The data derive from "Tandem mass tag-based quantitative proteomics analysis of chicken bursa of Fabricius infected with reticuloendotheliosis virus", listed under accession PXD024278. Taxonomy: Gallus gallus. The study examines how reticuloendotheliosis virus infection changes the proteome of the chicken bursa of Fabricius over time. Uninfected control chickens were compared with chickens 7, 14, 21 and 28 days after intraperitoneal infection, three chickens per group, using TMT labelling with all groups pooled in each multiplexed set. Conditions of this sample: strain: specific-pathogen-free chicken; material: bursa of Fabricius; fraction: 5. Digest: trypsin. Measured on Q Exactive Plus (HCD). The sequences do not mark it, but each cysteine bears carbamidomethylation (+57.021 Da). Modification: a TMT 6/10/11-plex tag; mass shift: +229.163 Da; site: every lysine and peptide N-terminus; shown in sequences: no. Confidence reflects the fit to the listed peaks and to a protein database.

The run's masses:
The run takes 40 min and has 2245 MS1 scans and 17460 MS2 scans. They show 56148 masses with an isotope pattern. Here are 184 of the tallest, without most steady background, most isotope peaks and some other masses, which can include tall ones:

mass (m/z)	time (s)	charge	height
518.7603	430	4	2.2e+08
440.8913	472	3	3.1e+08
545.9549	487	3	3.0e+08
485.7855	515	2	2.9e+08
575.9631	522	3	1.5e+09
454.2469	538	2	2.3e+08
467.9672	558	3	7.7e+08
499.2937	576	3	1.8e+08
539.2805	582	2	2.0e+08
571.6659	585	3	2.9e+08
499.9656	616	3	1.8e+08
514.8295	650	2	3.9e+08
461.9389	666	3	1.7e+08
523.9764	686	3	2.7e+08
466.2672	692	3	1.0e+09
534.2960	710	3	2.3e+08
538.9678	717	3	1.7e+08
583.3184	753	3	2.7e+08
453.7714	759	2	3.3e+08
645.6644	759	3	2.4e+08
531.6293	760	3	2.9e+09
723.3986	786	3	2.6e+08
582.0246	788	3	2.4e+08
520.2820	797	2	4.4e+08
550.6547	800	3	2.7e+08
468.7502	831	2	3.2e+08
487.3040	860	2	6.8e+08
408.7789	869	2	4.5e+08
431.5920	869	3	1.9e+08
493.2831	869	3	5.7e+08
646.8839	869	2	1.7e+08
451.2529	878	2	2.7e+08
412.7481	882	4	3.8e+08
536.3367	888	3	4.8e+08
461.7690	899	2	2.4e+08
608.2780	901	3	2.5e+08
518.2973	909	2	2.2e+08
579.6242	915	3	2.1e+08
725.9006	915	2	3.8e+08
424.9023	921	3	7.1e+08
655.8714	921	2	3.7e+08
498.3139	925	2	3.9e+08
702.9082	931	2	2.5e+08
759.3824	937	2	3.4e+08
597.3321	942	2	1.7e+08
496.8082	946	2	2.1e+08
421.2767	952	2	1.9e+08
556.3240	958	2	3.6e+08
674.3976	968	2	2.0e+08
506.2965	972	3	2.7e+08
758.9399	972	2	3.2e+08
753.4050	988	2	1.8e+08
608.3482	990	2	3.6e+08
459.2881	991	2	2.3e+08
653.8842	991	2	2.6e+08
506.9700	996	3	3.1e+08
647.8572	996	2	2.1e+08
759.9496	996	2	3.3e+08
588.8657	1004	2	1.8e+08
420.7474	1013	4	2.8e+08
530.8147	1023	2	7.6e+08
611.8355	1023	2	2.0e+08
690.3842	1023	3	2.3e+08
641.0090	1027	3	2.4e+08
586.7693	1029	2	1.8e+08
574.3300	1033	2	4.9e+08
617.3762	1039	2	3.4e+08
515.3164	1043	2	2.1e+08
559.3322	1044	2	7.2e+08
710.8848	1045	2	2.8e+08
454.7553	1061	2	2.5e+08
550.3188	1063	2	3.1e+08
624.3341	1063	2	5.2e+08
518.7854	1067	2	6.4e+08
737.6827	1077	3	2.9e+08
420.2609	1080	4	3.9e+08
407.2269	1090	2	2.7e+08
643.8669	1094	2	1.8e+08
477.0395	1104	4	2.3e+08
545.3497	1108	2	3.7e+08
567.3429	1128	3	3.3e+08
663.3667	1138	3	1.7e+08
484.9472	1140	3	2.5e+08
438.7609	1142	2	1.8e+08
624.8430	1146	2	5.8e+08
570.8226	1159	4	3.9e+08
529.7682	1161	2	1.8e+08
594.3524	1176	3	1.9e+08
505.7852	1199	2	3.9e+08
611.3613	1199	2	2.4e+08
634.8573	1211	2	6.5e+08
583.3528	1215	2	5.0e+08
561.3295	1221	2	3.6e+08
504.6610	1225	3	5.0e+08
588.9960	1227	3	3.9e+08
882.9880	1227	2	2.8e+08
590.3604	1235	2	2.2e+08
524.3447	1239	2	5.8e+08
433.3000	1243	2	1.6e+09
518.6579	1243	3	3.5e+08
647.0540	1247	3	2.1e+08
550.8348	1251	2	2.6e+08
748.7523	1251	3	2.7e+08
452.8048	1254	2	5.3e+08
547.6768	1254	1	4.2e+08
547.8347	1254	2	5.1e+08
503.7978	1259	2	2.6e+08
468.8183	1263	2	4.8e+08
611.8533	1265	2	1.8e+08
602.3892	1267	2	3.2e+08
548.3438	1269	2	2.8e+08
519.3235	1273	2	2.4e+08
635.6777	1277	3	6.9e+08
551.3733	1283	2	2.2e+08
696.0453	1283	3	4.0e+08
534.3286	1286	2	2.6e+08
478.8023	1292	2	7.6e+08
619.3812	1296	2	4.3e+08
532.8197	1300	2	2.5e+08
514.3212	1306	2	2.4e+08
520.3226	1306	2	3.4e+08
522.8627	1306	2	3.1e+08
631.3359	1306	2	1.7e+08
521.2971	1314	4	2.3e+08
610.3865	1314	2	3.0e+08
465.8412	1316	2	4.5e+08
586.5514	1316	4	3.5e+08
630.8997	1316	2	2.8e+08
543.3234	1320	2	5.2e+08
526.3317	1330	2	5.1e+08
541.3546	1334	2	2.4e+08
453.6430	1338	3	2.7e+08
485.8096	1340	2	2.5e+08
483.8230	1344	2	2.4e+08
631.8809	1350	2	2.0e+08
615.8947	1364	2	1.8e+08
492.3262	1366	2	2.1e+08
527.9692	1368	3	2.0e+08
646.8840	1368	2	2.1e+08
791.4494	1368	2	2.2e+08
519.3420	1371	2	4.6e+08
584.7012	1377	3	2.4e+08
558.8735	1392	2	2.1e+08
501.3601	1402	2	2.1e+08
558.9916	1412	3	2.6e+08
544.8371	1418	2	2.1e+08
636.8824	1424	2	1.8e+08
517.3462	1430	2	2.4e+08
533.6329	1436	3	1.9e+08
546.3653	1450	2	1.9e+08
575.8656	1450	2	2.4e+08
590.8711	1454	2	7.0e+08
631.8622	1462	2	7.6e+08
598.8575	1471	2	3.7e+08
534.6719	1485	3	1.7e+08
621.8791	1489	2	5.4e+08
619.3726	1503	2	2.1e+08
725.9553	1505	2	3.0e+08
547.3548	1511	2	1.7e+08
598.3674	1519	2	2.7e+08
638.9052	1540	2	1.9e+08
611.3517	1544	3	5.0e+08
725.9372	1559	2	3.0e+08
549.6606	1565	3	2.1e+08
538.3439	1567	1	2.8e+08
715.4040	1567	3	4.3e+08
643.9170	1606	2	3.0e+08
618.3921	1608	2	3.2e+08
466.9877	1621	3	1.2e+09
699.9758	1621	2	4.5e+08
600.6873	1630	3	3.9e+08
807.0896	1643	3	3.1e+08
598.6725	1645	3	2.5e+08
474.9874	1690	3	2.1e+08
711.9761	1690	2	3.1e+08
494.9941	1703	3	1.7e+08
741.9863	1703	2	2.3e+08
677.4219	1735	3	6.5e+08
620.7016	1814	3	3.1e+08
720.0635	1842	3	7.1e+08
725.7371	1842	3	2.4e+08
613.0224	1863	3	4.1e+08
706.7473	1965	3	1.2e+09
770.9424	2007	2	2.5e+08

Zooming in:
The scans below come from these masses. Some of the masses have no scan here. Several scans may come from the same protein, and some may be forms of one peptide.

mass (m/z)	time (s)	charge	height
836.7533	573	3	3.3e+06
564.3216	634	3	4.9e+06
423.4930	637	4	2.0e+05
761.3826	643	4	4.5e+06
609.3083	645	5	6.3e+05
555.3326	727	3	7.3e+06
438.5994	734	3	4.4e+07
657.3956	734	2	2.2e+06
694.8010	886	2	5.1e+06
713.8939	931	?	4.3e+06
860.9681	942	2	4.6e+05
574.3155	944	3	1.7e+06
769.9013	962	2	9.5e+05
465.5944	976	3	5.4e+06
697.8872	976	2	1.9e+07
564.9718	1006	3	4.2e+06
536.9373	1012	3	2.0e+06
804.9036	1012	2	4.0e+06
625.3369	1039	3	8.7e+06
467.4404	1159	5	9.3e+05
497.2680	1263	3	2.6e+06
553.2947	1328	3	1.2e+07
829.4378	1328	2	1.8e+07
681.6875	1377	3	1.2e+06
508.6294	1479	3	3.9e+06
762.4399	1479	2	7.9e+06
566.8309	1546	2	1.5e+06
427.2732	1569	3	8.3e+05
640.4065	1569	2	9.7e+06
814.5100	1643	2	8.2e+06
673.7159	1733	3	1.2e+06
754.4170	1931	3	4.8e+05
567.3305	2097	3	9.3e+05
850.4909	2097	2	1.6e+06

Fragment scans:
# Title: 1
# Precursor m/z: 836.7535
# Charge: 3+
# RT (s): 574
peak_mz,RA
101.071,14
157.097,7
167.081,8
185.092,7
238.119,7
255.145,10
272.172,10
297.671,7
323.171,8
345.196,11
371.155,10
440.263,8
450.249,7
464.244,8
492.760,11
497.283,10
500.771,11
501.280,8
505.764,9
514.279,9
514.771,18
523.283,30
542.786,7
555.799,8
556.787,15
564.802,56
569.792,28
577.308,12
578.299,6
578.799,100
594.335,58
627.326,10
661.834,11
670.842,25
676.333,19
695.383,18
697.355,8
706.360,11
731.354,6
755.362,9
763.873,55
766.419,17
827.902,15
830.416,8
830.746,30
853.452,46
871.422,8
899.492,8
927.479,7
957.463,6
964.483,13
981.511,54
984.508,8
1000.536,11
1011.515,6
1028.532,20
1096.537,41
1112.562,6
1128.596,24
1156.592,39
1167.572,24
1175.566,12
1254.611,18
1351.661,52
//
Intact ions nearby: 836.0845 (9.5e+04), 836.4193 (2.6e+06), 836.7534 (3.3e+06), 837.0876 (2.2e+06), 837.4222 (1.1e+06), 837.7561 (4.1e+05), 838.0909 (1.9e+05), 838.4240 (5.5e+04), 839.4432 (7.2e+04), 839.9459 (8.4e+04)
Assignments: y2 +PR 272.17; y4 +PA 440.26; y5 +G 497.28; y6 +P 594.34; y6^2 297.67; y7 +T 695.38; y8 +A 766.42; y9 +S 853.45; y10 +Q 981.51; y11 +N(deam) 1096.54; y12 +A 1167.57; y13 +S 1254.61; y14 +P 1351.66; y14^2 676.33; b1 +D 345.20; b8 927.48; b8^2 464.24; b9 +T 1028.53; b9^2 514.77; b10 +Q 1156.59; b10^2 578.80; b11^2 +P 627.33; b12^2 +S 670.84; b13^2 +A 706.36; b14^2 +N(deam) 763.87; b15^2 +Q 827.90; b16^2 +S 871.42; b18^2 +AT 957.46; y2-17 255.15; y6-17 577.31; y10-17 964.48; y15-18^2 731.35; b9-18^2 505.76; b10-18^2 569.79; b12-18^2 661.83; b13-18^2 697.36; b14-17^2 755.36; a8 899.49; a9 1000.54; a10 1128.60; precursor-18^3 830.42; precursor-17^3 830.75; internal PS-28 157.10; internal PS-18 167.08; internal PS 185.09; internal PGPA 323.17; internal PSAN(deam) 371.16; immonium Q 101.07
Top hit: DRPSGGGATQPSAN(deam)QSATPGPAPR as its M+1 isotope
Chance of being right: 90%
Source protein: Apoptotic chromatin condensation inducer 1 (ACIN1, A0A8V0XM45)

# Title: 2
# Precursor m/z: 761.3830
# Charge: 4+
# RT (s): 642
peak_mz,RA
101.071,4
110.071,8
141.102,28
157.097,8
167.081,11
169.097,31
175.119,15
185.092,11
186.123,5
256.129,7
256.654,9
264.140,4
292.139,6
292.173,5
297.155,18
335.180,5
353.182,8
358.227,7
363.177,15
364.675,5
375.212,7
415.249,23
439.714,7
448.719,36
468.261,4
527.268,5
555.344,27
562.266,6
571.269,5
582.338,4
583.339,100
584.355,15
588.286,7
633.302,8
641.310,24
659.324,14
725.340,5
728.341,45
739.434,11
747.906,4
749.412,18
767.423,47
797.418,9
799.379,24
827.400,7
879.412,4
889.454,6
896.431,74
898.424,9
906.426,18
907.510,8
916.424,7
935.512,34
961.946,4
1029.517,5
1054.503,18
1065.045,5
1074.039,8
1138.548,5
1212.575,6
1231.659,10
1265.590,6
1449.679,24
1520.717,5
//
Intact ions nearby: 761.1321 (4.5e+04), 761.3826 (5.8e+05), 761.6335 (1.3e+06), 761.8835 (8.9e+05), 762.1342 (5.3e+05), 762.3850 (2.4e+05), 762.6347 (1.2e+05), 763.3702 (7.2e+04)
Assignments: y1 +R 175.12; y5 527.27; y5^2 264.14; y7 +GG 641.31; y8 +S 728.34; y8^2 364.68; y9 +A 799.38; y10 +P 896.43; y10^2 448.72; y12 +SA 1054.50; y15 +PGG 1265.59; y15^2 633.30; y17 +PS 1449.68; y17^2 725.34; y18 +A 1520.72; y21^2 +PGH 906.43; y26^2 1138.55; b2 +GA 358.23; b3 +G 415.25; b5 +PA 583.34; b7 +PS 767.42; b9 +PA 935.51; b12 +PAQ 1231.66; b16^2 797.42; b18^2 +PS 889.45; b23^2 1074.04; y10-17 879.41; y10-18^2 439.71; y22-17^2 961.95; b7-18 749.41; b22-18^2 1029.52; b23-18^2 1065.05; a5 555.34; internal PA-28 141.10; internal PS-28 157.10; internal PS-18 167.08; internal PA 169.10; internal PS 185.09; internal APS 256.13; internal PGH 292.14; internal PAQ 297.16; internal PAPS 353.18; internal PGHA 363.18; internal PAQPGH 588.29; immonium Q 101.07; immonium H 110.07
Top hit: GAGPAPSPAPAQPGHAPSPGGSAPASGGGSAHR
Chance of being right: 99%
Source protein: Apoptotic chromatin condensation inducer 1 (ACIN1, A0A8V0XM45)

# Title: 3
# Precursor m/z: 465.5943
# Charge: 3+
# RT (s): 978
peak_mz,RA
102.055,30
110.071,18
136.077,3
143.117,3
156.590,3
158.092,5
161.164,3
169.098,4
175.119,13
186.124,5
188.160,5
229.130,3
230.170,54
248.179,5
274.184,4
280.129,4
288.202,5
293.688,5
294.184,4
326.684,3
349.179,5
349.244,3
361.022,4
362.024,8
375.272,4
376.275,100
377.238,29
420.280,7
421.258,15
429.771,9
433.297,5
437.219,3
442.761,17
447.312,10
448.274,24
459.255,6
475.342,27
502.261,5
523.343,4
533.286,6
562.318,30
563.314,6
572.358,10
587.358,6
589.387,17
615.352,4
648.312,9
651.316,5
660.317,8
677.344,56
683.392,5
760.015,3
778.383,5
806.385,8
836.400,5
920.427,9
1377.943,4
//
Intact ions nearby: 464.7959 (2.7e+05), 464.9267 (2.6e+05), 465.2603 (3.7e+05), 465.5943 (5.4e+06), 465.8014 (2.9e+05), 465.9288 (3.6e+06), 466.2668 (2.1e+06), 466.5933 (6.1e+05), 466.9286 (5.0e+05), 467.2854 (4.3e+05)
Assignments: y1 +K 376.28; y2 +V 475.34; y3 +N 589.39; b1 +F 377.24; b2 +A 448.27; b3 +N 562.32; b4 +D 677.34; b5 +E 806.39; b6 +N 920.43; y3-17 572.36; b4-17 660.32; a1 349.24; a2 420.28; immonium E 102.06; intact tag 230.17
Top hit: FANDENVK
Chance of being right: 99%
Source protein: Lysophosphatidylserine lipase ABHD12 (ABHD12, Q5ZIN0)

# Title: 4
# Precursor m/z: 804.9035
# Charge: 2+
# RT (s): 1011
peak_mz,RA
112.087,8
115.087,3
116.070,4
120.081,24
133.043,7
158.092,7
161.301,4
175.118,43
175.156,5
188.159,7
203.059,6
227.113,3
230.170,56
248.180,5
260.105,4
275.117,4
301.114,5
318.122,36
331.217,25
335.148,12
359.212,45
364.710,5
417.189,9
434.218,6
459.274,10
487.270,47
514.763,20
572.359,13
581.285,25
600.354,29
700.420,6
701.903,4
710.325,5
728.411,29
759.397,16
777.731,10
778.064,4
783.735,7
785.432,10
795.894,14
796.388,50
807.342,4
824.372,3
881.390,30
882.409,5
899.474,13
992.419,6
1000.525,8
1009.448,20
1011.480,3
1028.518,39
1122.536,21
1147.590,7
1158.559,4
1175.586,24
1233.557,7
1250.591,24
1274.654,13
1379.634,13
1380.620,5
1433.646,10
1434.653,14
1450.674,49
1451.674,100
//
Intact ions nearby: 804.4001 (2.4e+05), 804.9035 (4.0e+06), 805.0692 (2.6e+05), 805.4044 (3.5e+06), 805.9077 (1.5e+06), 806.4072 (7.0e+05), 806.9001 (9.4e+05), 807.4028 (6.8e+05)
Assignments: y1 +R 175.12; y2 +C 335.15; y3 +V 434.22; y4 +F 581.29; y5 +E 710.33; y6 +N 824.37; y7 +G 881.39; y8 +Q 1009.45; y9 +L 1122.54; y10 +Q 1250.59; b1 +E 359.21; b2 +Q 487.27; b3 +L 600.35; b4 +Q 728.41; b5 +G 785.43; b6 +N 899.47; b7 +E 1028.52; b8 +F 1175.59; b9 +V 1274.65; y1-17 158.09; y2-17 318.12; y3-17 417.19; y6-17 807.34; y8-17 992.42; y10-17 1233.56; b8-17 1158.56; a1 331.22; a2 459.27; a3 572.36; a4 700.42; a7 1000.53; a8 1147.59; precursor-18^2 795.89; precursor-17^2 796.39; internal VC 260.11; internal GNE 301.11; immonium R-17 112.09; immonium F 120.08; immonium C(cam) 133.04; intact tag 230.17
Top hit: EQLQGNEFVCR
Chance of being right: 99%
Source protein: Ig-like domain-containing protein (A0A8V0XEJ5)

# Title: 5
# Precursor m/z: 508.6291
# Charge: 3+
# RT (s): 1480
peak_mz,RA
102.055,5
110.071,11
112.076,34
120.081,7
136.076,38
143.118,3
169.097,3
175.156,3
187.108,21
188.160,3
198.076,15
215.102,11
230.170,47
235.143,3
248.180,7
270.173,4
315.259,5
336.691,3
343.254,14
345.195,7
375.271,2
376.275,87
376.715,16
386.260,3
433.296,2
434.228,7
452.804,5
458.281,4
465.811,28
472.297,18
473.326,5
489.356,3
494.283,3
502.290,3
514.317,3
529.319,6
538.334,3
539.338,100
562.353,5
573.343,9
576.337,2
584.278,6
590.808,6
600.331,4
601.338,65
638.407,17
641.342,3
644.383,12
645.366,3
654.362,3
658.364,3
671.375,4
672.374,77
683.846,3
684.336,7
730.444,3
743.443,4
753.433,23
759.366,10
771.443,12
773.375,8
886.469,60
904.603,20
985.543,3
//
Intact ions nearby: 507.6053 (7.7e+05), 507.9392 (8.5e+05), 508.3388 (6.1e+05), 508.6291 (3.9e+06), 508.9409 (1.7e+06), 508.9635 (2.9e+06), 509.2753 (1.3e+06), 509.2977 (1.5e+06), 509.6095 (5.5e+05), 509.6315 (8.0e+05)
Assignments: y1 +K 376.28; y2 +Y 539.34; y2^2 270.17; y3 +V 638.41; y4 +D 753.43; b1 +L 343.25; b2 +E 472.30; b3 +E 601.34; b4 +A 672.37; b5 +V 771.44; b6 +D 886.47; b7 +V 985.54; b4-18 654.36; a1 315.26; a3 573.34; a4 644.38; internal VD-28 187.11; internal VD 215.10; immonium E 102.06; immonium Y 136.08; intact tag 230.17
Top hit: LEEAVDVYK
Chance of being right: 99%
Source protein: N-alpha-acetyltransferase 15, NatA auxiliary subunit (NAA15, F1NVR6)

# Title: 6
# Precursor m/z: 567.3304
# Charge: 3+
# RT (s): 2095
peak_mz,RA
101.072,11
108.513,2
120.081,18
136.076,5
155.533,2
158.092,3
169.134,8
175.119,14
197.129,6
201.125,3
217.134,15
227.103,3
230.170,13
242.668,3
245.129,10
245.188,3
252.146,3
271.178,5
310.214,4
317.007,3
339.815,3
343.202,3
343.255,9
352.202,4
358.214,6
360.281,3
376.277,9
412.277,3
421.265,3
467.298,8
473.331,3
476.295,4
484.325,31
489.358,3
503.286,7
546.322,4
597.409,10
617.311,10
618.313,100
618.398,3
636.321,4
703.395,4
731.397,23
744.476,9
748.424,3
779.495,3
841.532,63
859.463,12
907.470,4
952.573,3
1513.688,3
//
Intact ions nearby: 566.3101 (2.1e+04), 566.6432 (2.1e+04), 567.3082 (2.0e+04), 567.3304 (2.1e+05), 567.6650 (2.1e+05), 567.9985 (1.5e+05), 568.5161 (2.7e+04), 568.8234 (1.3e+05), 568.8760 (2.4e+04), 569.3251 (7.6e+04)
Assignments: y1 +R 175.12; y4 +PVL 484.33; y4^2 242.67; y5 +L 597.41; y6 +F 744.48; y7 +P 841.53; y7^2 421.27; b1 +L 343.26; b2 +C 503.29; b3 +D 618.31; b4 +I 731.40; b5 +Q 859.46; y1-17 158.09; y2-17 271.18; y4-17 467.30; internal PV-28 169.13; internal PV 197.13; internal PF-28 217.13; internal PF 245.13; internal LPV 310.21; internal PFL 358.21; immonium Q 101.07; immonium F 120.08; intact tag 230.17
Top hit: LCDIQPFLPVLR
Chance of being right: 99%
Source protein: Phosphatidylinositol 4,5-bisphosphate 3-kinase catalytic subunit delta isoform (PIK3CD, F1NHX1)

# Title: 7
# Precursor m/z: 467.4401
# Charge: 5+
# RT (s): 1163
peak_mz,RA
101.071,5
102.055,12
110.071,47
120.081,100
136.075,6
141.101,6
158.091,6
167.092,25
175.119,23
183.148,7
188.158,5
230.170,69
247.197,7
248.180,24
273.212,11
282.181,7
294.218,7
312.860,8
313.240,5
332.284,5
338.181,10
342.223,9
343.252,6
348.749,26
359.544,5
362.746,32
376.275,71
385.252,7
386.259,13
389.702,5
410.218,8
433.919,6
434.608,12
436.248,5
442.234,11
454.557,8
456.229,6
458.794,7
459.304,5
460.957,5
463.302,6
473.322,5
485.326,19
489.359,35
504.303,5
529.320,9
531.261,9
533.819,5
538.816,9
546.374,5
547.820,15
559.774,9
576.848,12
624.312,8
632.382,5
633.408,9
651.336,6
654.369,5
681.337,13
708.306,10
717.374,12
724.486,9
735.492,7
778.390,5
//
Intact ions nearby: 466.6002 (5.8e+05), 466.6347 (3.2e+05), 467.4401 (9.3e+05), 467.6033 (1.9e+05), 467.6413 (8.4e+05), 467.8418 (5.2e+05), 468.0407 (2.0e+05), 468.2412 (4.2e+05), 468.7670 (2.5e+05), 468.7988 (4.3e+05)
Assignments: no ion series assigned
Top hit: unidentified

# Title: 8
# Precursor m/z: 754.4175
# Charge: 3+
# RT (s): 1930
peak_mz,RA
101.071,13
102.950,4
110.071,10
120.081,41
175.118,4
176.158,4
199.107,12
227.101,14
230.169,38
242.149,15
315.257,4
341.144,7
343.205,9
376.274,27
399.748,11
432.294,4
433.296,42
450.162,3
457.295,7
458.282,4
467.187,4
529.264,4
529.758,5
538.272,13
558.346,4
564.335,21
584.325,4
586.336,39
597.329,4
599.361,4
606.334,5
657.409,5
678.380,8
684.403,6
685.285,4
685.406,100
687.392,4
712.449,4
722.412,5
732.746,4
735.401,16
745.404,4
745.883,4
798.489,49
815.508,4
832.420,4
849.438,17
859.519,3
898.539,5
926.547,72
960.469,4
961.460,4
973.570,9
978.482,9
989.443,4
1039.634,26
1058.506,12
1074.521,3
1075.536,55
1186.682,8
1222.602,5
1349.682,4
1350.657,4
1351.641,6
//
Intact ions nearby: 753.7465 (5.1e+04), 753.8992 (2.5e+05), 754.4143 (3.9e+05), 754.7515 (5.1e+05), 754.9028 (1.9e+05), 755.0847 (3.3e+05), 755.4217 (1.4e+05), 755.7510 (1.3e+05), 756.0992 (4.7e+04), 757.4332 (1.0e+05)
Assignments: y1 +K 376.27; y2 +G 433.30; y3 +M 564.34; y4 +N 678.38; y5 +G 735.40; y6 +N 849.44; y7 +E 978.48; y8 +P 1075.54; y8^2 538.27; y9 +F 1222.60; b2 +NL 457.30; b3 +E 586.34; b4 +V 685.41; b5 +I 798.49; b6 +Q 926.55; b7 +L 1039.63; y6-17 832.42; y7-18 960.47; y7-17 961.46; y8-17 1058.51; y8-18^2 529.26; y8-17^2 529.76; a3 558.35; a4 657.41; internal PE-28 199.11; internal PE 227.10; internal IQ 242.15; internal PEN 341.14; immonium Q 101.07; immonium F 120.08; intact tag 230.17
Top hit: NLEVIQLFPENGNMGK
Chance of being right: 99%
Source protein: Apoptosis-inducing factor 1, mitochondrial (AIFM1, A0A8V0YWM3)

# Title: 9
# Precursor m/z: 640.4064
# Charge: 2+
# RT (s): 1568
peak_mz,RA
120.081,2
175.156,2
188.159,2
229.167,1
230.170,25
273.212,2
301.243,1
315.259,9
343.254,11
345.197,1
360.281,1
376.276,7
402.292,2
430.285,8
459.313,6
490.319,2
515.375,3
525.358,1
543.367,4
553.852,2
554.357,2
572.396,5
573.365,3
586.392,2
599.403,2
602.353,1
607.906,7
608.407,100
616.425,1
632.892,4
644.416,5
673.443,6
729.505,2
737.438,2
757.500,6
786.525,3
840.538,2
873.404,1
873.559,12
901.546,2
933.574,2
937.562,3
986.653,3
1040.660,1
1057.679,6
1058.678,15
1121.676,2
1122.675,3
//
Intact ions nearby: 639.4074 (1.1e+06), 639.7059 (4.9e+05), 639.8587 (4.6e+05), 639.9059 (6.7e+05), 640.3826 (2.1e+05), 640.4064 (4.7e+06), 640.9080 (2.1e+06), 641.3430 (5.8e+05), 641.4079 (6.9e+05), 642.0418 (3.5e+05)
Assignments: y1 +K 376.28; y4 +TLM(ox) 737.44; y6 +SI 937.56; b1 +I 343.25; b2 +S 430.29; b3 +I 543.37; b4 +T 644.42; b5 +L 757.50; y2-64 459.31; y3-64 572.40; y4-64 673.44; y5-64 786.53; y6-64 873.56; b3-18 525.36; b6-64 840.54; a1 315.26; a2 402.29; a3 515.38; a4 616.43; a5 729.51; precursor-64^2 608.41; intact tag 230.17
Top hit: ISITLM(ox)K
Chance of being right: 99%
Source protein: Beta-2-microglobulin (B2M, P21611)

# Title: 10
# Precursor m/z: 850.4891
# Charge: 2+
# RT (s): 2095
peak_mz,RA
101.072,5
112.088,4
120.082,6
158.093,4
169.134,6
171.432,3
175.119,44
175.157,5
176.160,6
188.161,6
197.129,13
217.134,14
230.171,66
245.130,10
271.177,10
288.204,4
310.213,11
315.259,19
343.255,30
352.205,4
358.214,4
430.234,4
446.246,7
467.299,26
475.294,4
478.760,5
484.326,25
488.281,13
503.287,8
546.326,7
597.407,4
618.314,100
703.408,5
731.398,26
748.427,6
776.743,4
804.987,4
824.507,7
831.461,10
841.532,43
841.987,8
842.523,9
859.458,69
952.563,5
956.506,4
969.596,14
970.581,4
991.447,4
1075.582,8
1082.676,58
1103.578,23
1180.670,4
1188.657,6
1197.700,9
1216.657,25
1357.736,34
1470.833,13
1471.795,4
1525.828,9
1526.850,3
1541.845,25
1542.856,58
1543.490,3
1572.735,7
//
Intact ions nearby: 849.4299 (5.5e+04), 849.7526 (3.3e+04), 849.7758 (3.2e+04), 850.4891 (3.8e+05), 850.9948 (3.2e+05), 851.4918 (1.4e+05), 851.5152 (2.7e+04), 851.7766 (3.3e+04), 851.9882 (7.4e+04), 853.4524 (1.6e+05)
Same neutral mass as scan 6, in a different charge state and at about the same time. Shared peaks include scan 6's b2, b3, b4, b5, y1, y4, y5 and y7.
Assignments: y1 +R 175.12; y2 +L 288.20; y4 +PV 484.33; y5 +L 597.41; y7 +PF 841.53; y8 +Q 969.60; y9 +I 1082.68; y10 +D 1197.70; y11 +C 1357.74; b1 +L 343.26; b2 +C 503.29; b3 +D 618.31; b4 +I 731.40; b5 +Q 859.46; b6 +P 956.51; b7 +F 1103.58; b8 +L 1216.66; y1-17 158.09; y2-17 271.18; y4-17 467.30; y7-17 824.51; y8-17 952.56; y10-17 1180.67; a1 315.26; a2 475.29; a4 703.41; a5 831.46; a7 1075.58; precursor-17^2 841.99; internal PV-28 169.13; internal PV 197.13; internal PF-28 217.13; internal PF 245.13; internal LPV 310.21; internal PFL 358.21; immonium Q 101.07; immonium R-17 112.09; immonium F 120.08; intact tag 230.17
Top hit: LCDIQPFLPVLR
Chance of being right: 99%
Source protein: Phosphatidylinositol 4,5-bisphosphate 3-kinase catalytic subunit delta isoform (PIK3CD, F1NHX1)

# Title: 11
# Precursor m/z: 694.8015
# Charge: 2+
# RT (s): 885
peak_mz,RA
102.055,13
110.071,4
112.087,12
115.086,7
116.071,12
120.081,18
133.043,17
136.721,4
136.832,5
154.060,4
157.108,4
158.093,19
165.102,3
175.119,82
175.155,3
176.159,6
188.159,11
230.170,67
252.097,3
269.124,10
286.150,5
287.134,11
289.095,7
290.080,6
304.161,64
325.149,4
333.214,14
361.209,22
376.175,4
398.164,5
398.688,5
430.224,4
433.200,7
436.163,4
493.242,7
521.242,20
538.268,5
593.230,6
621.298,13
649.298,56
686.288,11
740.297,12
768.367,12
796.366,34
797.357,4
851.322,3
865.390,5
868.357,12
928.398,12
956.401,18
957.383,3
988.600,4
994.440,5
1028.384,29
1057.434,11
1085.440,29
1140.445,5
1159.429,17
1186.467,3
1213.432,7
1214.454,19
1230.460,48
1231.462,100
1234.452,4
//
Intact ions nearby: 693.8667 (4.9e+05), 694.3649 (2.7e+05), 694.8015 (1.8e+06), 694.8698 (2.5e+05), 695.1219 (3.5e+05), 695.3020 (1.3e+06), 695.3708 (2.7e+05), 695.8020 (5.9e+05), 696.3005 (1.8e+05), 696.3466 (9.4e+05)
Assignments: y1 +R 175.12; y2 +E 304.16; y3 +E 433.20; y4 +C 593.23; y5 +F 740.30; y6 +Q 868.36; y7 +C 1028.38; b1 +M 361.21; b2 +C 521.24; b3 +Q 649.30; b4 +F 796.37; b5 +C 956.40; b6 +E 1085.44; y1-18 157.11; y1-17 158.09; y2-18 286.15; y2-17 287.13; y6-17 851.32; a1 333.21; a2 493.24; a3 621.30; a4 768.37; a5 928.40; precursor-17^2 686.29; internal CQ 289.10; internal CE 290.08; internal CQF 436.16; immonium E 102.06; immonium R-17 112.09; immonium F 120.08; immonium C(cam) 133.04; intact tag 230.17
Top hit: MCQFCEER
Chance of being right: 99%
Source protein: Phosphatidylinositol 4,5-bisphosphate 3-kinase catalytic subunit delta isoform (PIK3CD, F1NHX1)

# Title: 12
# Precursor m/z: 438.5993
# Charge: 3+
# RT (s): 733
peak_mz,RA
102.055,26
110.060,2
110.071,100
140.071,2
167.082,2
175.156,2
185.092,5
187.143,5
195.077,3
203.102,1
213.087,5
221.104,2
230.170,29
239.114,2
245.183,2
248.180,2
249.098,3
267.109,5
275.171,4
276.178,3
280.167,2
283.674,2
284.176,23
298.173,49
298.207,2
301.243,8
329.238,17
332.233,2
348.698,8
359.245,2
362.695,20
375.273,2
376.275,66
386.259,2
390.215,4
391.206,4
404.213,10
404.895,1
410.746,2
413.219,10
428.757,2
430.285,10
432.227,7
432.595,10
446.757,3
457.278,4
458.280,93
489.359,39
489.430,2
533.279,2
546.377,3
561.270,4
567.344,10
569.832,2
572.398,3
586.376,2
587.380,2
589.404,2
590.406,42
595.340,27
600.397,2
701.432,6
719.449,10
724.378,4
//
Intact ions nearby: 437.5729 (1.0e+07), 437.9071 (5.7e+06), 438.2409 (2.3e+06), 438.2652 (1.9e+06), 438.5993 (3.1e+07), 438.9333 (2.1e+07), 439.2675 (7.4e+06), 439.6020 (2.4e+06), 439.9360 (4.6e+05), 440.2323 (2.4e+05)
Assignments: y1 +K 376.28; y2 +L 489.36; y2^2 245.18; y3 +T 590.41; y4 +E 719.45; y5^2 +H 428.76; b1 +V 329.24; b2 +E 458.28; b3 +H 595.34; b3^2 298.17; b4 +E 724.38; b4^2 362.70; b5^2 +T 413.22; y1-17 359.25; y3-18 572.40; y4-18 701.43; b5-18^2 404.21; a1 301.24; a2 430.29; a3 567.34; precursor-18^3 432.60; internal EH-28 239.11; internal EH-18 249.10; internal EH 267.11; immonium E 102.06; immonium H 110.07; intact tag 230.17
Top hit: VEHETLK
Chance of being right: 99%
Source protein: Beta-2-microglobulin (B2M, P21611)

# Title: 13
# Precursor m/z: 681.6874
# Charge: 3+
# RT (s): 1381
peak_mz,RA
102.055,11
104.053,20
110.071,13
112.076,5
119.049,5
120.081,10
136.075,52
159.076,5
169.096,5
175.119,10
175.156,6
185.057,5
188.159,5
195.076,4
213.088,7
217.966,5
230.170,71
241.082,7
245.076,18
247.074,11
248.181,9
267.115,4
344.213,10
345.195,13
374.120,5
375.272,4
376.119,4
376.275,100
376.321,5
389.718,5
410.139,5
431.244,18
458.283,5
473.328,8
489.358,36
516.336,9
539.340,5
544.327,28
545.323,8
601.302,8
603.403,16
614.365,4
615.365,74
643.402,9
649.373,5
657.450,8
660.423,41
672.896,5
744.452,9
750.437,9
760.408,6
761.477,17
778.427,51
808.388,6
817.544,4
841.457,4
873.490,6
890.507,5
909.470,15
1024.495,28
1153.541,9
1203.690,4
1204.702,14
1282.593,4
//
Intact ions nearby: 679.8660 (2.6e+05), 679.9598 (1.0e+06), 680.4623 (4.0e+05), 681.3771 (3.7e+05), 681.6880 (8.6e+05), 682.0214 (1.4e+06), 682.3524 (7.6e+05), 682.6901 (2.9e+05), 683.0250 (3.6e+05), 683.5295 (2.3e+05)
Assignments: y1 +K 376.28; y2 +L 489.36; y3 +N 603.40; y4 +G 660.42; y5 +T 761.48; y6 +E 890.51; b1 +N 344.21; b2 +S 431.24; b3 +I 544.33; b4 +A 615.37; b5 +Y 778.43; b6 +M 909.47; b7 +D 1024.50; b8 +E 1153.54; b9 +E 1282.59; y4-17 643.40; y5-17 744.45; y6-17 873.49; b5-18 760.41; a3 516.34; a5 750.44; internal TG 159.08; internal DE 245.08; internal MD 247.07; internal DEE 374.12; internal MDE 376.12; internal YMD 410.14; immonium E 102.06; immonium M 104.05; immonium Y 136.08; intact tag 230.17
Top hit: NSIAYMDEETGNLK
Chance of being right: 99%
Source protein: Collagen alpha-2(I) chain (COL1A2, P02467) (or a close relative)

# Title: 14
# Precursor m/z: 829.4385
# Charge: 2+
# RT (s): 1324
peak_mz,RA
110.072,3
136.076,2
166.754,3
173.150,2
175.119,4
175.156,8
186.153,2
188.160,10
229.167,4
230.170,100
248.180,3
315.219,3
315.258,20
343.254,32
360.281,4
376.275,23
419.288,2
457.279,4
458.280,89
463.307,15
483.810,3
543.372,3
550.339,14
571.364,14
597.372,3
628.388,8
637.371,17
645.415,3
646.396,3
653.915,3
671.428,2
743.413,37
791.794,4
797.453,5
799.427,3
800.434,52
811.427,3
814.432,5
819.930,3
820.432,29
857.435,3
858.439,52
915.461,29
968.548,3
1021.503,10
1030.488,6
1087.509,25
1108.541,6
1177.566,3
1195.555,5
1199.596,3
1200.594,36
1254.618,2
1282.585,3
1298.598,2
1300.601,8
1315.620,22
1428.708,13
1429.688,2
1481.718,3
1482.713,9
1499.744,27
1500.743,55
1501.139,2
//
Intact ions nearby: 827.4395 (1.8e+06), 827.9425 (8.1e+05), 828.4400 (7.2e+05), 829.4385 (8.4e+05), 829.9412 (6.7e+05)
Assignments: y1 +K 376.28; y2 +S 463.31; y3 +S 550.34; y4 +S 637.37; y5 +Y 800.43; y6 +D 915.46; y7 +D 1030.49; y8 +G 1087.51; y9 +L 1200.59; y10 +D 1315.62; b1 +L 343.25; b2 +D 458.28; b3 +L 571.36; b4 +G 628.39; b5 +D 743.41; b6 +D 858.44; b7 +Y 1021.50; b8 +S 1108.54; y10-17 1298.60; b9-18 1177.57; a1 315.26; a3 543.37; precursor-18^2 820.43; immonium Y 136.08; intact tag 230.17
Top hit: LDLGDDYSSSK
Chance of being right: 99%
Source protein: ATP-dependent RNA helicase DHX15 (RCJMB04_24b10, Q5F3A9)

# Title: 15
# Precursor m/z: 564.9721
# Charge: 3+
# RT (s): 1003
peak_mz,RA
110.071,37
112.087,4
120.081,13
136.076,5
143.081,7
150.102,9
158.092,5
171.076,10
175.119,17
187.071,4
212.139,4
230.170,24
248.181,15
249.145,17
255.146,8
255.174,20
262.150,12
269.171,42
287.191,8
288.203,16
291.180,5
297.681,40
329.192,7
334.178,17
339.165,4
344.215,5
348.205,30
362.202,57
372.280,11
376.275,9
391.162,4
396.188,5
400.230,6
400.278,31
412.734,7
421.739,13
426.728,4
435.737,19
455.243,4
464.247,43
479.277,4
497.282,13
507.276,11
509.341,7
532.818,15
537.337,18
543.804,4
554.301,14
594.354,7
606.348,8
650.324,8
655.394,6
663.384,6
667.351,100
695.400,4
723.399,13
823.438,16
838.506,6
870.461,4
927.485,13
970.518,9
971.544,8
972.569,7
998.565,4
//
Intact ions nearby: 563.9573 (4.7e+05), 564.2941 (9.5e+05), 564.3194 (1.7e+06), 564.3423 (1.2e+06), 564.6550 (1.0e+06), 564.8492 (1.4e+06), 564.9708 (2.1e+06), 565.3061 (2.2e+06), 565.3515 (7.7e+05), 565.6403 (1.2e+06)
Assignments: y1 +R 175.12; y3 +GP 329.19; y4 +A 400.23; y5 +P 497.28; y5^2 249.15; y6 +G 554.30; y7 +P(ox) 667.35; y7^2 334.18; y9 +GV 823.44; y10 +F 970.52; b1 +G 287.19; b2 +L 400.28; b3 +H 537.34; b3^2 269.17; b4 +G 594.35; b4^2 297.68; b5 +E 723.40; b5^2 362.20; b6 +F 870.46; b6^2 435.74; b7 +G 927.49; b7^2 464.25; y1-17 158.09; y2-17 255.15; y7-17 650.32; b6-18^2 426.73; b7-18^2 455.24; a2 372.28; a3 509.34; a5 695.40; internal P(ox)G-28 143.08; internal P(ox)G 171.08; internal GE 187.07; internal P(ox)GPA 339.17; internal GEFG 391.16; internal P(ox)GPAG 396.19; immonium H 110.07; immonium R-17 112.09; immonium F 120.08; intact tag 230.17
Top hit: GLHGEFGVP(ox)GPAGPR
Chance of being right: 90%
Source protein: Collagen alpha-2(I) chain (COL1A2, P02467)

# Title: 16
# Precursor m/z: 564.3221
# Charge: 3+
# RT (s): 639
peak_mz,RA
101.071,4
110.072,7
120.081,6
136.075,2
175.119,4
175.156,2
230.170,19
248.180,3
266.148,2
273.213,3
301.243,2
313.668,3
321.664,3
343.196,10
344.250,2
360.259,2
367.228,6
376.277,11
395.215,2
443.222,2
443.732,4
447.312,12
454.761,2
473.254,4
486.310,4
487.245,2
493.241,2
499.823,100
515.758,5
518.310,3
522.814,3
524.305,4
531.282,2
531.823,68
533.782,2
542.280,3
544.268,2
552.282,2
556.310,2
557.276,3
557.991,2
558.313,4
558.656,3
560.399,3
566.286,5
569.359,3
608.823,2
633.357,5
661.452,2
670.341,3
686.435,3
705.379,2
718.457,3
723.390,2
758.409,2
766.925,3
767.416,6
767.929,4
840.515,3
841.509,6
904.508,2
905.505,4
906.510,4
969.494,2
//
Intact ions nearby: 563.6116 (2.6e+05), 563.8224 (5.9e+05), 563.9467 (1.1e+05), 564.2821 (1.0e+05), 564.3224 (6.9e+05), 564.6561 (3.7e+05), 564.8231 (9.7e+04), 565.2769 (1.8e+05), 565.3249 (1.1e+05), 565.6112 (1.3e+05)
Assignments: y1 +K 376.28; y2 +A 447.31; y3 +L 560.40; y4 +T 661.45; y5 +G 718.46; b4^2 343.20; b6^2 +SN 443.73; b7^2 +S 487.25; b8^2 +G 515.76; b9^2 +T 566.29; b9-18^2 557.28; precursor-18^3 558.31; precursor-17^3 558.66; intact tag 230.17
Top hit: RPSDSNSGTLAK
Chance of being right: 98%
Source protein: AT-rich interactive domain-containing protein 4A (ARID4A, A0A8V0Z0L9)

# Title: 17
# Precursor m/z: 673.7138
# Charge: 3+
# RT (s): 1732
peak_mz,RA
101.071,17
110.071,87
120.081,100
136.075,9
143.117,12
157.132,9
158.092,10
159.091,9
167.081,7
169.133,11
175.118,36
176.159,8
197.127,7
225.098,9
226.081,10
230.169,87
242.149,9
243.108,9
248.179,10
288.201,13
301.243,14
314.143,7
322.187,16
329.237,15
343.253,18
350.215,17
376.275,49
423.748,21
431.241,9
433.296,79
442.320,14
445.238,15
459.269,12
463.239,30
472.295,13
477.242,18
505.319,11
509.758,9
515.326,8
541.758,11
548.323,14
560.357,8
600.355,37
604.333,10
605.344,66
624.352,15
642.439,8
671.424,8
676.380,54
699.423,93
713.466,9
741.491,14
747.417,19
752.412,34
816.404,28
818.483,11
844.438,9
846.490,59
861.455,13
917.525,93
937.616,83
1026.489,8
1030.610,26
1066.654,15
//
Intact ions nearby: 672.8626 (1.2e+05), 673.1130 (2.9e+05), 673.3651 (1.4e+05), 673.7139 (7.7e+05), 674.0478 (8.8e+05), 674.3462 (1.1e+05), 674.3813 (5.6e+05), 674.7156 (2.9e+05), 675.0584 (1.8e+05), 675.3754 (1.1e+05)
Assignments: y1 +K 376.28; y2 +G 433.30; y3 +D 548.32; y4 +G 605.34; y5 +A 676.38; y6 +A 747.42; y7 +N 861.46; b1 +I 343.25; b2 +E 472.30; b3 +Q 600.36; b4 +V 699.42; b5 +F 846.49; b6 +A 917.53; b7 +L 1030.61; y7-17 844.44; a4 671.42; internal LQ 242.15; internal QN 243.11; internal QNA 314.14; immonium Q 101.07; immonium F 120.08; intact tag 230.17
Top hit: IEQVFALQNAAGDGK
Chance of being right: 99%
Source protein: Histone-lysine N-methyltransferase NSD3 (WHSC1L1, A0A1D5PLB7)

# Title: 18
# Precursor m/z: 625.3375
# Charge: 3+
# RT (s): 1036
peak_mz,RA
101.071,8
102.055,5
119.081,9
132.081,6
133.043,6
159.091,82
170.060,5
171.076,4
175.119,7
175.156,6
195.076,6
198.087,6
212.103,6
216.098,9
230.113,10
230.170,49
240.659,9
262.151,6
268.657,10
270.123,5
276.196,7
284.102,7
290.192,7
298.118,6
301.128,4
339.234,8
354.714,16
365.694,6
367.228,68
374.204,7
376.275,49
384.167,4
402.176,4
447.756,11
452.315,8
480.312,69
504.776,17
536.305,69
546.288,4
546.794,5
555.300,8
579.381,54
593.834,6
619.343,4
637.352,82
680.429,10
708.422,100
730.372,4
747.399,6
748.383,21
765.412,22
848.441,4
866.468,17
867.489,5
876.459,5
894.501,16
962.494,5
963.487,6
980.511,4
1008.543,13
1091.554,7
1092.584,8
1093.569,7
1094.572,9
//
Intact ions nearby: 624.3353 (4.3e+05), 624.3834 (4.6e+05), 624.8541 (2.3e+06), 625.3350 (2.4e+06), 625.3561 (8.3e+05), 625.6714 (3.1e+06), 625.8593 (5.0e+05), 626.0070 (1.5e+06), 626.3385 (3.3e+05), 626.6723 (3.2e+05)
Assignments: y1 +K 376.28; y2 +C 536.31; y2^2 268.66; y3 +T 637.35; y4 +Q 765.41; b1 +H 367.23; b2 +I 480.31; b2^2 240.66; b3 +V 579.38; b3^2 290.19; b4 +E 708.42; b4^2 354.71; b5 +W 894.50; b5^2 447.76; b6 +N 1008.54; b6^2 504.78; b7^2 +T 555.30; y3-18 619.34; y4-18 747.40; y4-17 748.38; y4-18^2 374.20; y5-18 848.44; y6-18 962.49; a1 339.23; a2 452.32; a4 680.43; internal NT-18 198.09; internal TQ-18 212.10; internal NT 216.10; internal TQ 230.11; internal WN 301.13; internal WNT-18 384.17; internal WNT 402.18; immonium Q 101.07; immonium E 102.06; immonium C(cam) 133.04; immonium W 159.09; intact tag 230.17
Top hit: HIVEWNTQTCK
Chance of being right: 99%
Source protein: Small-subunit processome Utp12 domain-containing protein (RCJMB04_2a19, Q5ZMH2)

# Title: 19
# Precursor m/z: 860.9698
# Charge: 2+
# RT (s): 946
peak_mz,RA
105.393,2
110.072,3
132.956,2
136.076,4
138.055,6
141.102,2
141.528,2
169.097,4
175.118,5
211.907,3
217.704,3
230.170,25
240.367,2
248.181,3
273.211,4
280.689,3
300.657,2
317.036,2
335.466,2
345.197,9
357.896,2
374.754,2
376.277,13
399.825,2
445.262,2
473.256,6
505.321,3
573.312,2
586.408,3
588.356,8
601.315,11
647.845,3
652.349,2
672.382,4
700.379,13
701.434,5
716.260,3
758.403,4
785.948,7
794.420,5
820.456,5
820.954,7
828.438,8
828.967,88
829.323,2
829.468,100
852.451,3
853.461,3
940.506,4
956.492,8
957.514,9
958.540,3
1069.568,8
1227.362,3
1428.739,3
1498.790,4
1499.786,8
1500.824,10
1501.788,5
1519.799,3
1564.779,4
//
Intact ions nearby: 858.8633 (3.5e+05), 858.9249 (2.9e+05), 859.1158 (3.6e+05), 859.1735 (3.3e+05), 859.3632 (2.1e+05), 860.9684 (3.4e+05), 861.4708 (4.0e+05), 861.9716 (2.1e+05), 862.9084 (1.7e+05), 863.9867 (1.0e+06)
Assignments: y1 +K 376.28; y2 +E 505.32; y3 +M(ox) 652.35; b1 +D 345.20; b2 +Q 473.26; b3 +Q 601.32; b4 +V 700.38; b5 +Q 828.44; b6 +Q 956.49; b7 +L 1069.57; y3-64 588.36; y4-64 701.43; a2 445.26; a3 573.31; a4 672.38; precursor-64^2 828.97; precursor-17^2 852.45; intact tag 230.17; precursor-64^2 iso1 829.47
Top hit: DQQVQQLM(ox)EK
Chance of being right: 99%
Source protein: GTPase IMAP family member 5 (A0A1D5PDA8)

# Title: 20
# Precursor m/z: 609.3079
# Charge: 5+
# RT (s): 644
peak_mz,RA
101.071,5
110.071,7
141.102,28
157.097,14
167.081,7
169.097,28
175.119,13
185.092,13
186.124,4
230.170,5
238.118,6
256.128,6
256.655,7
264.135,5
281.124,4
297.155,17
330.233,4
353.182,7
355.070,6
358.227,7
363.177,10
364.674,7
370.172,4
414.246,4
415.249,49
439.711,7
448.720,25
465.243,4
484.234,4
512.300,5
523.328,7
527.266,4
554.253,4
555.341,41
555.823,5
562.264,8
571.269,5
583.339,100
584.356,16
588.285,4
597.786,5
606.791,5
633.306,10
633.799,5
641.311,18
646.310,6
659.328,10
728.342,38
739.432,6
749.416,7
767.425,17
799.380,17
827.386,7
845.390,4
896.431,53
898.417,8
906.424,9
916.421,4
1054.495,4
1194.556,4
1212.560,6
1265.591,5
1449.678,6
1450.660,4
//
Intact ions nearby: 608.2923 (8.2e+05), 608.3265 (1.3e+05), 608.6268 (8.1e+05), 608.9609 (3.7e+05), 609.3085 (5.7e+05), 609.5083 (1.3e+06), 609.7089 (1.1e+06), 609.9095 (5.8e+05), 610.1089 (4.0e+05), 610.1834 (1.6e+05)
The same neutral mass as scan 2, at another charge and at about the same time. The peaks in common include scan 2's y9, y10, y10^2, y12, y15, y15^2, y17 and y21^2.
Assignments: y1 +R 175.12; y5 527.27; y5^2 264.14; y7 +GG 641.31; y8 +S 728.34; y8^2 364.67; y9 +A 799.38; y10 +P 896.43; y10^2 448.72; y11^2 +A 484.23; y12 +S 1054.50; y15 +PGG 1265.59; y15^2 633.31; y17 +PS 1449.68; y21^2 906.42; b2 +GA 358.23; b3 +G 415.25; b4 +P 512.30; b5 +A 583.34; b7 +PS 767.43; y10-18^2 439.71; b7-18 749.42; a2 330.23; a5 555.34; a7 739.43; internal PA-28 141.10; internal PS-28 157.10; internal PS-18 167.08; internal PA 169.10; internal PS 185.09; internal APS-18 238.12; internal APS 256.13; internal PAQ 297.16; internal PAPS 353.18; internal PGHA 363.18; internal PGGSA 370.17; internal PAPAQ 465.24; internal PAQPGH 588.29; immonium Q 101.07; immonium H 110.07; intact tag 230.17
Top hit: GAGPAPSPAPAQPGHAPSPGGSAPASGGGSAHR
Chance of being right: 99%
Source protein: Apoptotic chromatin condensation inducer 1 (ACIN1, A0A8V0XM45)

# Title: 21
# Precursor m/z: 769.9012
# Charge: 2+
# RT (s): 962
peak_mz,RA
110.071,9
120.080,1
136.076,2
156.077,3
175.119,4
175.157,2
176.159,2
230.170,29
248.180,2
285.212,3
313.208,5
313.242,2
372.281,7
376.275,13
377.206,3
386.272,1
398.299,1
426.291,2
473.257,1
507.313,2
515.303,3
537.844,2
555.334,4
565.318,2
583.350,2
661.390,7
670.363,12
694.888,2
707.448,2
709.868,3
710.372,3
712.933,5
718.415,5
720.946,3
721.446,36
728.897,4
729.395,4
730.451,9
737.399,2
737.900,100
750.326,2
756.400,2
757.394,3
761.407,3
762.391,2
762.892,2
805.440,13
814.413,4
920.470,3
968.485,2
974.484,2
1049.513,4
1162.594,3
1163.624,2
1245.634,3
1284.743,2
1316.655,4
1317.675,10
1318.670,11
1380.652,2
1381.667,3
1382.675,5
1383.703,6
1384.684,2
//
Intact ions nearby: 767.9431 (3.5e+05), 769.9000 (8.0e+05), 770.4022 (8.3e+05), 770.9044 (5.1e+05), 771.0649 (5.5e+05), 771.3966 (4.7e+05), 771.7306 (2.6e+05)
Assignments: y1 +K 376.28; y2 +M 507.31; y4 +PG 661.39; y5 +G 718.42; y6 +S 805.44; y7 +D 920.47; y8 +E 1049.51; y9 +I 1162.59; b1 +M(ox) 377.21; b2-64 426.29; b3-64 555.33; b4-64 670.36; b5-64 757.39; b6-64 814.41; b8-64 968.49; precursor-64^2 737.90; intact tag 230.17
Top hit: M(ox)IEDSGPGMK
Chance of being right: 90%
Source protein: Vacuolar protein sorting-associated protein 45 (VPS45, A0A8V1AGN0)

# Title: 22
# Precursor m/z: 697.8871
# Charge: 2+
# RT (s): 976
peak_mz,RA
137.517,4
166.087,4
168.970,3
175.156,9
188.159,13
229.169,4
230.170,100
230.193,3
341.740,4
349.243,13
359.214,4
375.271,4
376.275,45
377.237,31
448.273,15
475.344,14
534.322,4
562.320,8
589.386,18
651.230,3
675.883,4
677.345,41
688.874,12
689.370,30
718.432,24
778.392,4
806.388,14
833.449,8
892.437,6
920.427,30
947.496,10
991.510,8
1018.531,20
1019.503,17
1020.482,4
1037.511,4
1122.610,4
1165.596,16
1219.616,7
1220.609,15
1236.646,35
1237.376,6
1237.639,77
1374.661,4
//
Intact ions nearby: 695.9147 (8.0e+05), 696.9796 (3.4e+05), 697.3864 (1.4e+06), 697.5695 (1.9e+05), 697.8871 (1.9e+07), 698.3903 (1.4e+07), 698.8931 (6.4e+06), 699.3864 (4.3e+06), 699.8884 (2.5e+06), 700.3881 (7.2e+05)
Same neutral mass as scan 3, in a different charge state and at about the same time. The peaks in common include that scan's b2, b3, b4, b5, b6, y1, y2 and y3.
Assignments: y1 +K 376.28; y2 +V 475.34; y3 +N 589.39; y4 +E 718.43; y5 +D 833.45; y6 +N 947.50; y7 +A 1018.53; b1 +F 377.24; b2 +A 448.27; b3 +N 562.32; b4 +D 677.35; b5 +E 806.39; b6 +N 920.43; b7 +V 1019.50; a1 349.24; a3 534.32; a5 778.39; a6 892.44; a7 991.51; precursor-18^2 688.87; precursor-17^2 689.37; intact tag 230.17
Top hit: FANDENVK
Chance of being right: 99%
Source protein: Lysophosphatidylserine lipase ABHD12 (ABHD12, Q5ZIN0)

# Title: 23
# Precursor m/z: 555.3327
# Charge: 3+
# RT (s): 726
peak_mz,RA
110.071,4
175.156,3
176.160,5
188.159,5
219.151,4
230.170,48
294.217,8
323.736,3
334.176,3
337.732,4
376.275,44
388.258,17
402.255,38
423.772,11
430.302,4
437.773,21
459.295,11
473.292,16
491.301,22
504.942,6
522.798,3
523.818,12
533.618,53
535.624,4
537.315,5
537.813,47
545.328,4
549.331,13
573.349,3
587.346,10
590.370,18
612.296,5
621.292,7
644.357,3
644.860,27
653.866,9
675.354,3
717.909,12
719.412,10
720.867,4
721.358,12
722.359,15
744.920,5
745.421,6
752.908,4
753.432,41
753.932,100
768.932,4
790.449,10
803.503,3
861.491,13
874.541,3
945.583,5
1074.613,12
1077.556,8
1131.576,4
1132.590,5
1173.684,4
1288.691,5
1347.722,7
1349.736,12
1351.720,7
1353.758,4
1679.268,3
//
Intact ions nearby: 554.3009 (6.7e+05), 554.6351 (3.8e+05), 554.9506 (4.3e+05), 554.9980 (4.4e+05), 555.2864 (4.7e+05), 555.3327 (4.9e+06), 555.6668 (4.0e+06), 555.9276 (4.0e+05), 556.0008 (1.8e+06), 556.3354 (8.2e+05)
Assignments: y1 +K 376.28; y2 +D 491.30; y3 +V 590.37; y4 +E 719.41; y5 +A 790.45; y6 +A 861.49; y8 +SE 1077.56; b1^2 +K 294.22; b2^2 +S 337.73; b3 +E 803.50; b3^2 402.26; b4 +A 874.54; b4^2 437.77; b5 +A 945.58; b5^2 473.29; b6 +E 1074.61; b6^2 537.81; b7 +V 1173.68; b7^2 587.35; b8^2 +D 644.86; y3-17 573.35; precursor-18^3 549.33; intact tag 230.17
Top hit: KSEAAEVDK
Chance of being right: 99%
Source protein: Small-subunit processome Utp12 domain-containing protein (RCJMB04_2a19, Q5ZMH2)

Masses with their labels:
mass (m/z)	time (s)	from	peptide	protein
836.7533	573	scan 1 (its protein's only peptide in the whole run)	DRPSGGGATQPSAN(deam)QSATPGPAPR as its M+1 isotope	ACIN1 (rests on one peptide)
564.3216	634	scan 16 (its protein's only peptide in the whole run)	RPSDSNSGTLAK	ARID4A (rests on one peptide)
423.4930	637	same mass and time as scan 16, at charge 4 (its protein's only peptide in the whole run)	RPSDSNSGTLAK	ARID4A (rests on one peptide)
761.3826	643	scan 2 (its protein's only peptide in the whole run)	GAGPAPSPAPAQPGHAPSPGGSAPASGGGSAHR	ACIN1 (rests on one peptide)
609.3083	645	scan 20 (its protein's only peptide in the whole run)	GAGPAPSPAPAQPGHAPSPGGSAPASGGGSAHR	ACIN1 (rests on one peptide)
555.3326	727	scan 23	KSEAAEVDK	Small-subunit processome Utp12 domain-containing protein (Q5ZMH2)
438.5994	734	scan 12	VEHETLK	B2M
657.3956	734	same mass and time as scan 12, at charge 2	VEHETLK	B2M
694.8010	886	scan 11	MCQFCEER	PIK3CD
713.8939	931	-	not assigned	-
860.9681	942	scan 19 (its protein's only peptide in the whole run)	DQQVQQLM(ox)EK	GTPase IMAP family member 5 (A0A1D5PDA8) (rests on one peptide)
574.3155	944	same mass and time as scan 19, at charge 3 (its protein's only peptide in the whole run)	DQQVQQLM(ox)EK	GTPase IMAP family member 5 (A0A1D5PDA8) (rests on one peptide)
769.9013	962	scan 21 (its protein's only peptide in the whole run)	M(ox)IEDSGPGMK	VPS45 (rests on one peptide)
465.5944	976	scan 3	FANDENVK	ABHD12
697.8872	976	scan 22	FANDENVK	ABHD12
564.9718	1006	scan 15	GLHGEFGVP(ox)GPAGPR	COL1A2
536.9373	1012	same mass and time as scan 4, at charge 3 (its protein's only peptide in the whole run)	EQLQGNEFVCR	Ig-like domain-containing protein (A0A8V0XEJ5) (rests on one peptide)
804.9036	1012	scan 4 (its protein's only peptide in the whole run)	EQLQGNEFVCR	Ig-like domain-containing protein (A0A8V0XEJ5) (rests on one peptide)
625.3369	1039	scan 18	HIVEWNTQTCK	Small-subunit processome Utp12 domain-containing protein (Q5ZMH2)
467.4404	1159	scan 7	not assigned	-
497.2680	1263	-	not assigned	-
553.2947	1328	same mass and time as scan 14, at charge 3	LDLGDDYSSSK	ATP-dependent RNA helicase DHX15 (Q5F3A9)
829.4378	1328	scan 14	LDLGDDYSSSK	ATP-dependent RNA helicase DHX15 (Q5F3A9)
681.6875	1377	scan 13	NSIAYMDEETGNLK	COL1A2 (or a close relative)
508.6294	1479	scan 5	LEEAVDVYK	NAA15
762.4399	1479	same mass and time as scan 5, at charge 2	LEEAVDVYK	NAA15
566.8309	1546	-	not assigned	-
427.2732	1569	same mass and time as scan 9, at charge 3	ISITLM(ox)K	B2M
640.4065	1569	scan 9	ISITLM(ox)K	B2M
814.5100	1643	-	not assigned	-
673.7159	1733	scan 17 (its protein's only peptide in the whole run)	IEQVFALQNAAGDGK	WHSC1L1 (rests on one peptide)
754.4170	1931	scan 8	NLEVIQLFPENGNMGK	AIFM1
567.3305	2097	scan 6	LCDIQPFLPVLR	PIK3CD
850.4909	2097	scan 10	LCDIQPFLPVLR	PIK3CD

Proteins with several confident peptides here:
- Scans 1, 2 and 20: 2 peptides of Apoptotic chromatin condensation inducer 1 (ACIN1, A0A8V0XM45). These scans cover residues 804-836 and 941-964 of its 983 residues.
- Scans 6, 10 and 11: 2 peptides of Phosphatidylinositol 4,5-bisphosphate 3-kinase catalytic subunit delta isoform (PIK3CD, F1NHX1). These scans cover residues 89-100 and 143-150 of its 1046 residues.
- Scans 9 and 12: 2 peptides of Beta-2-microglobulin (B2M, P21611). These scans cover residues 55-61 and 102-108 of its 119 residues.
- Scans 13 and 15: 2 peptides of Collagen alpha-2(I) chain (COL1A2, P02467). These scans cover residues 573-587 and 1271-1284 of its 1363 residues. 1 of the peptides could also come from a close relative.
- Scans 18 and 23: 2 peptides of Small-subunit processome Utp12 domain-containing protein (RCJMB04_2a19, Q5ZMH2). These scans cover residues 85-93 and 149-159 of its 661 residues.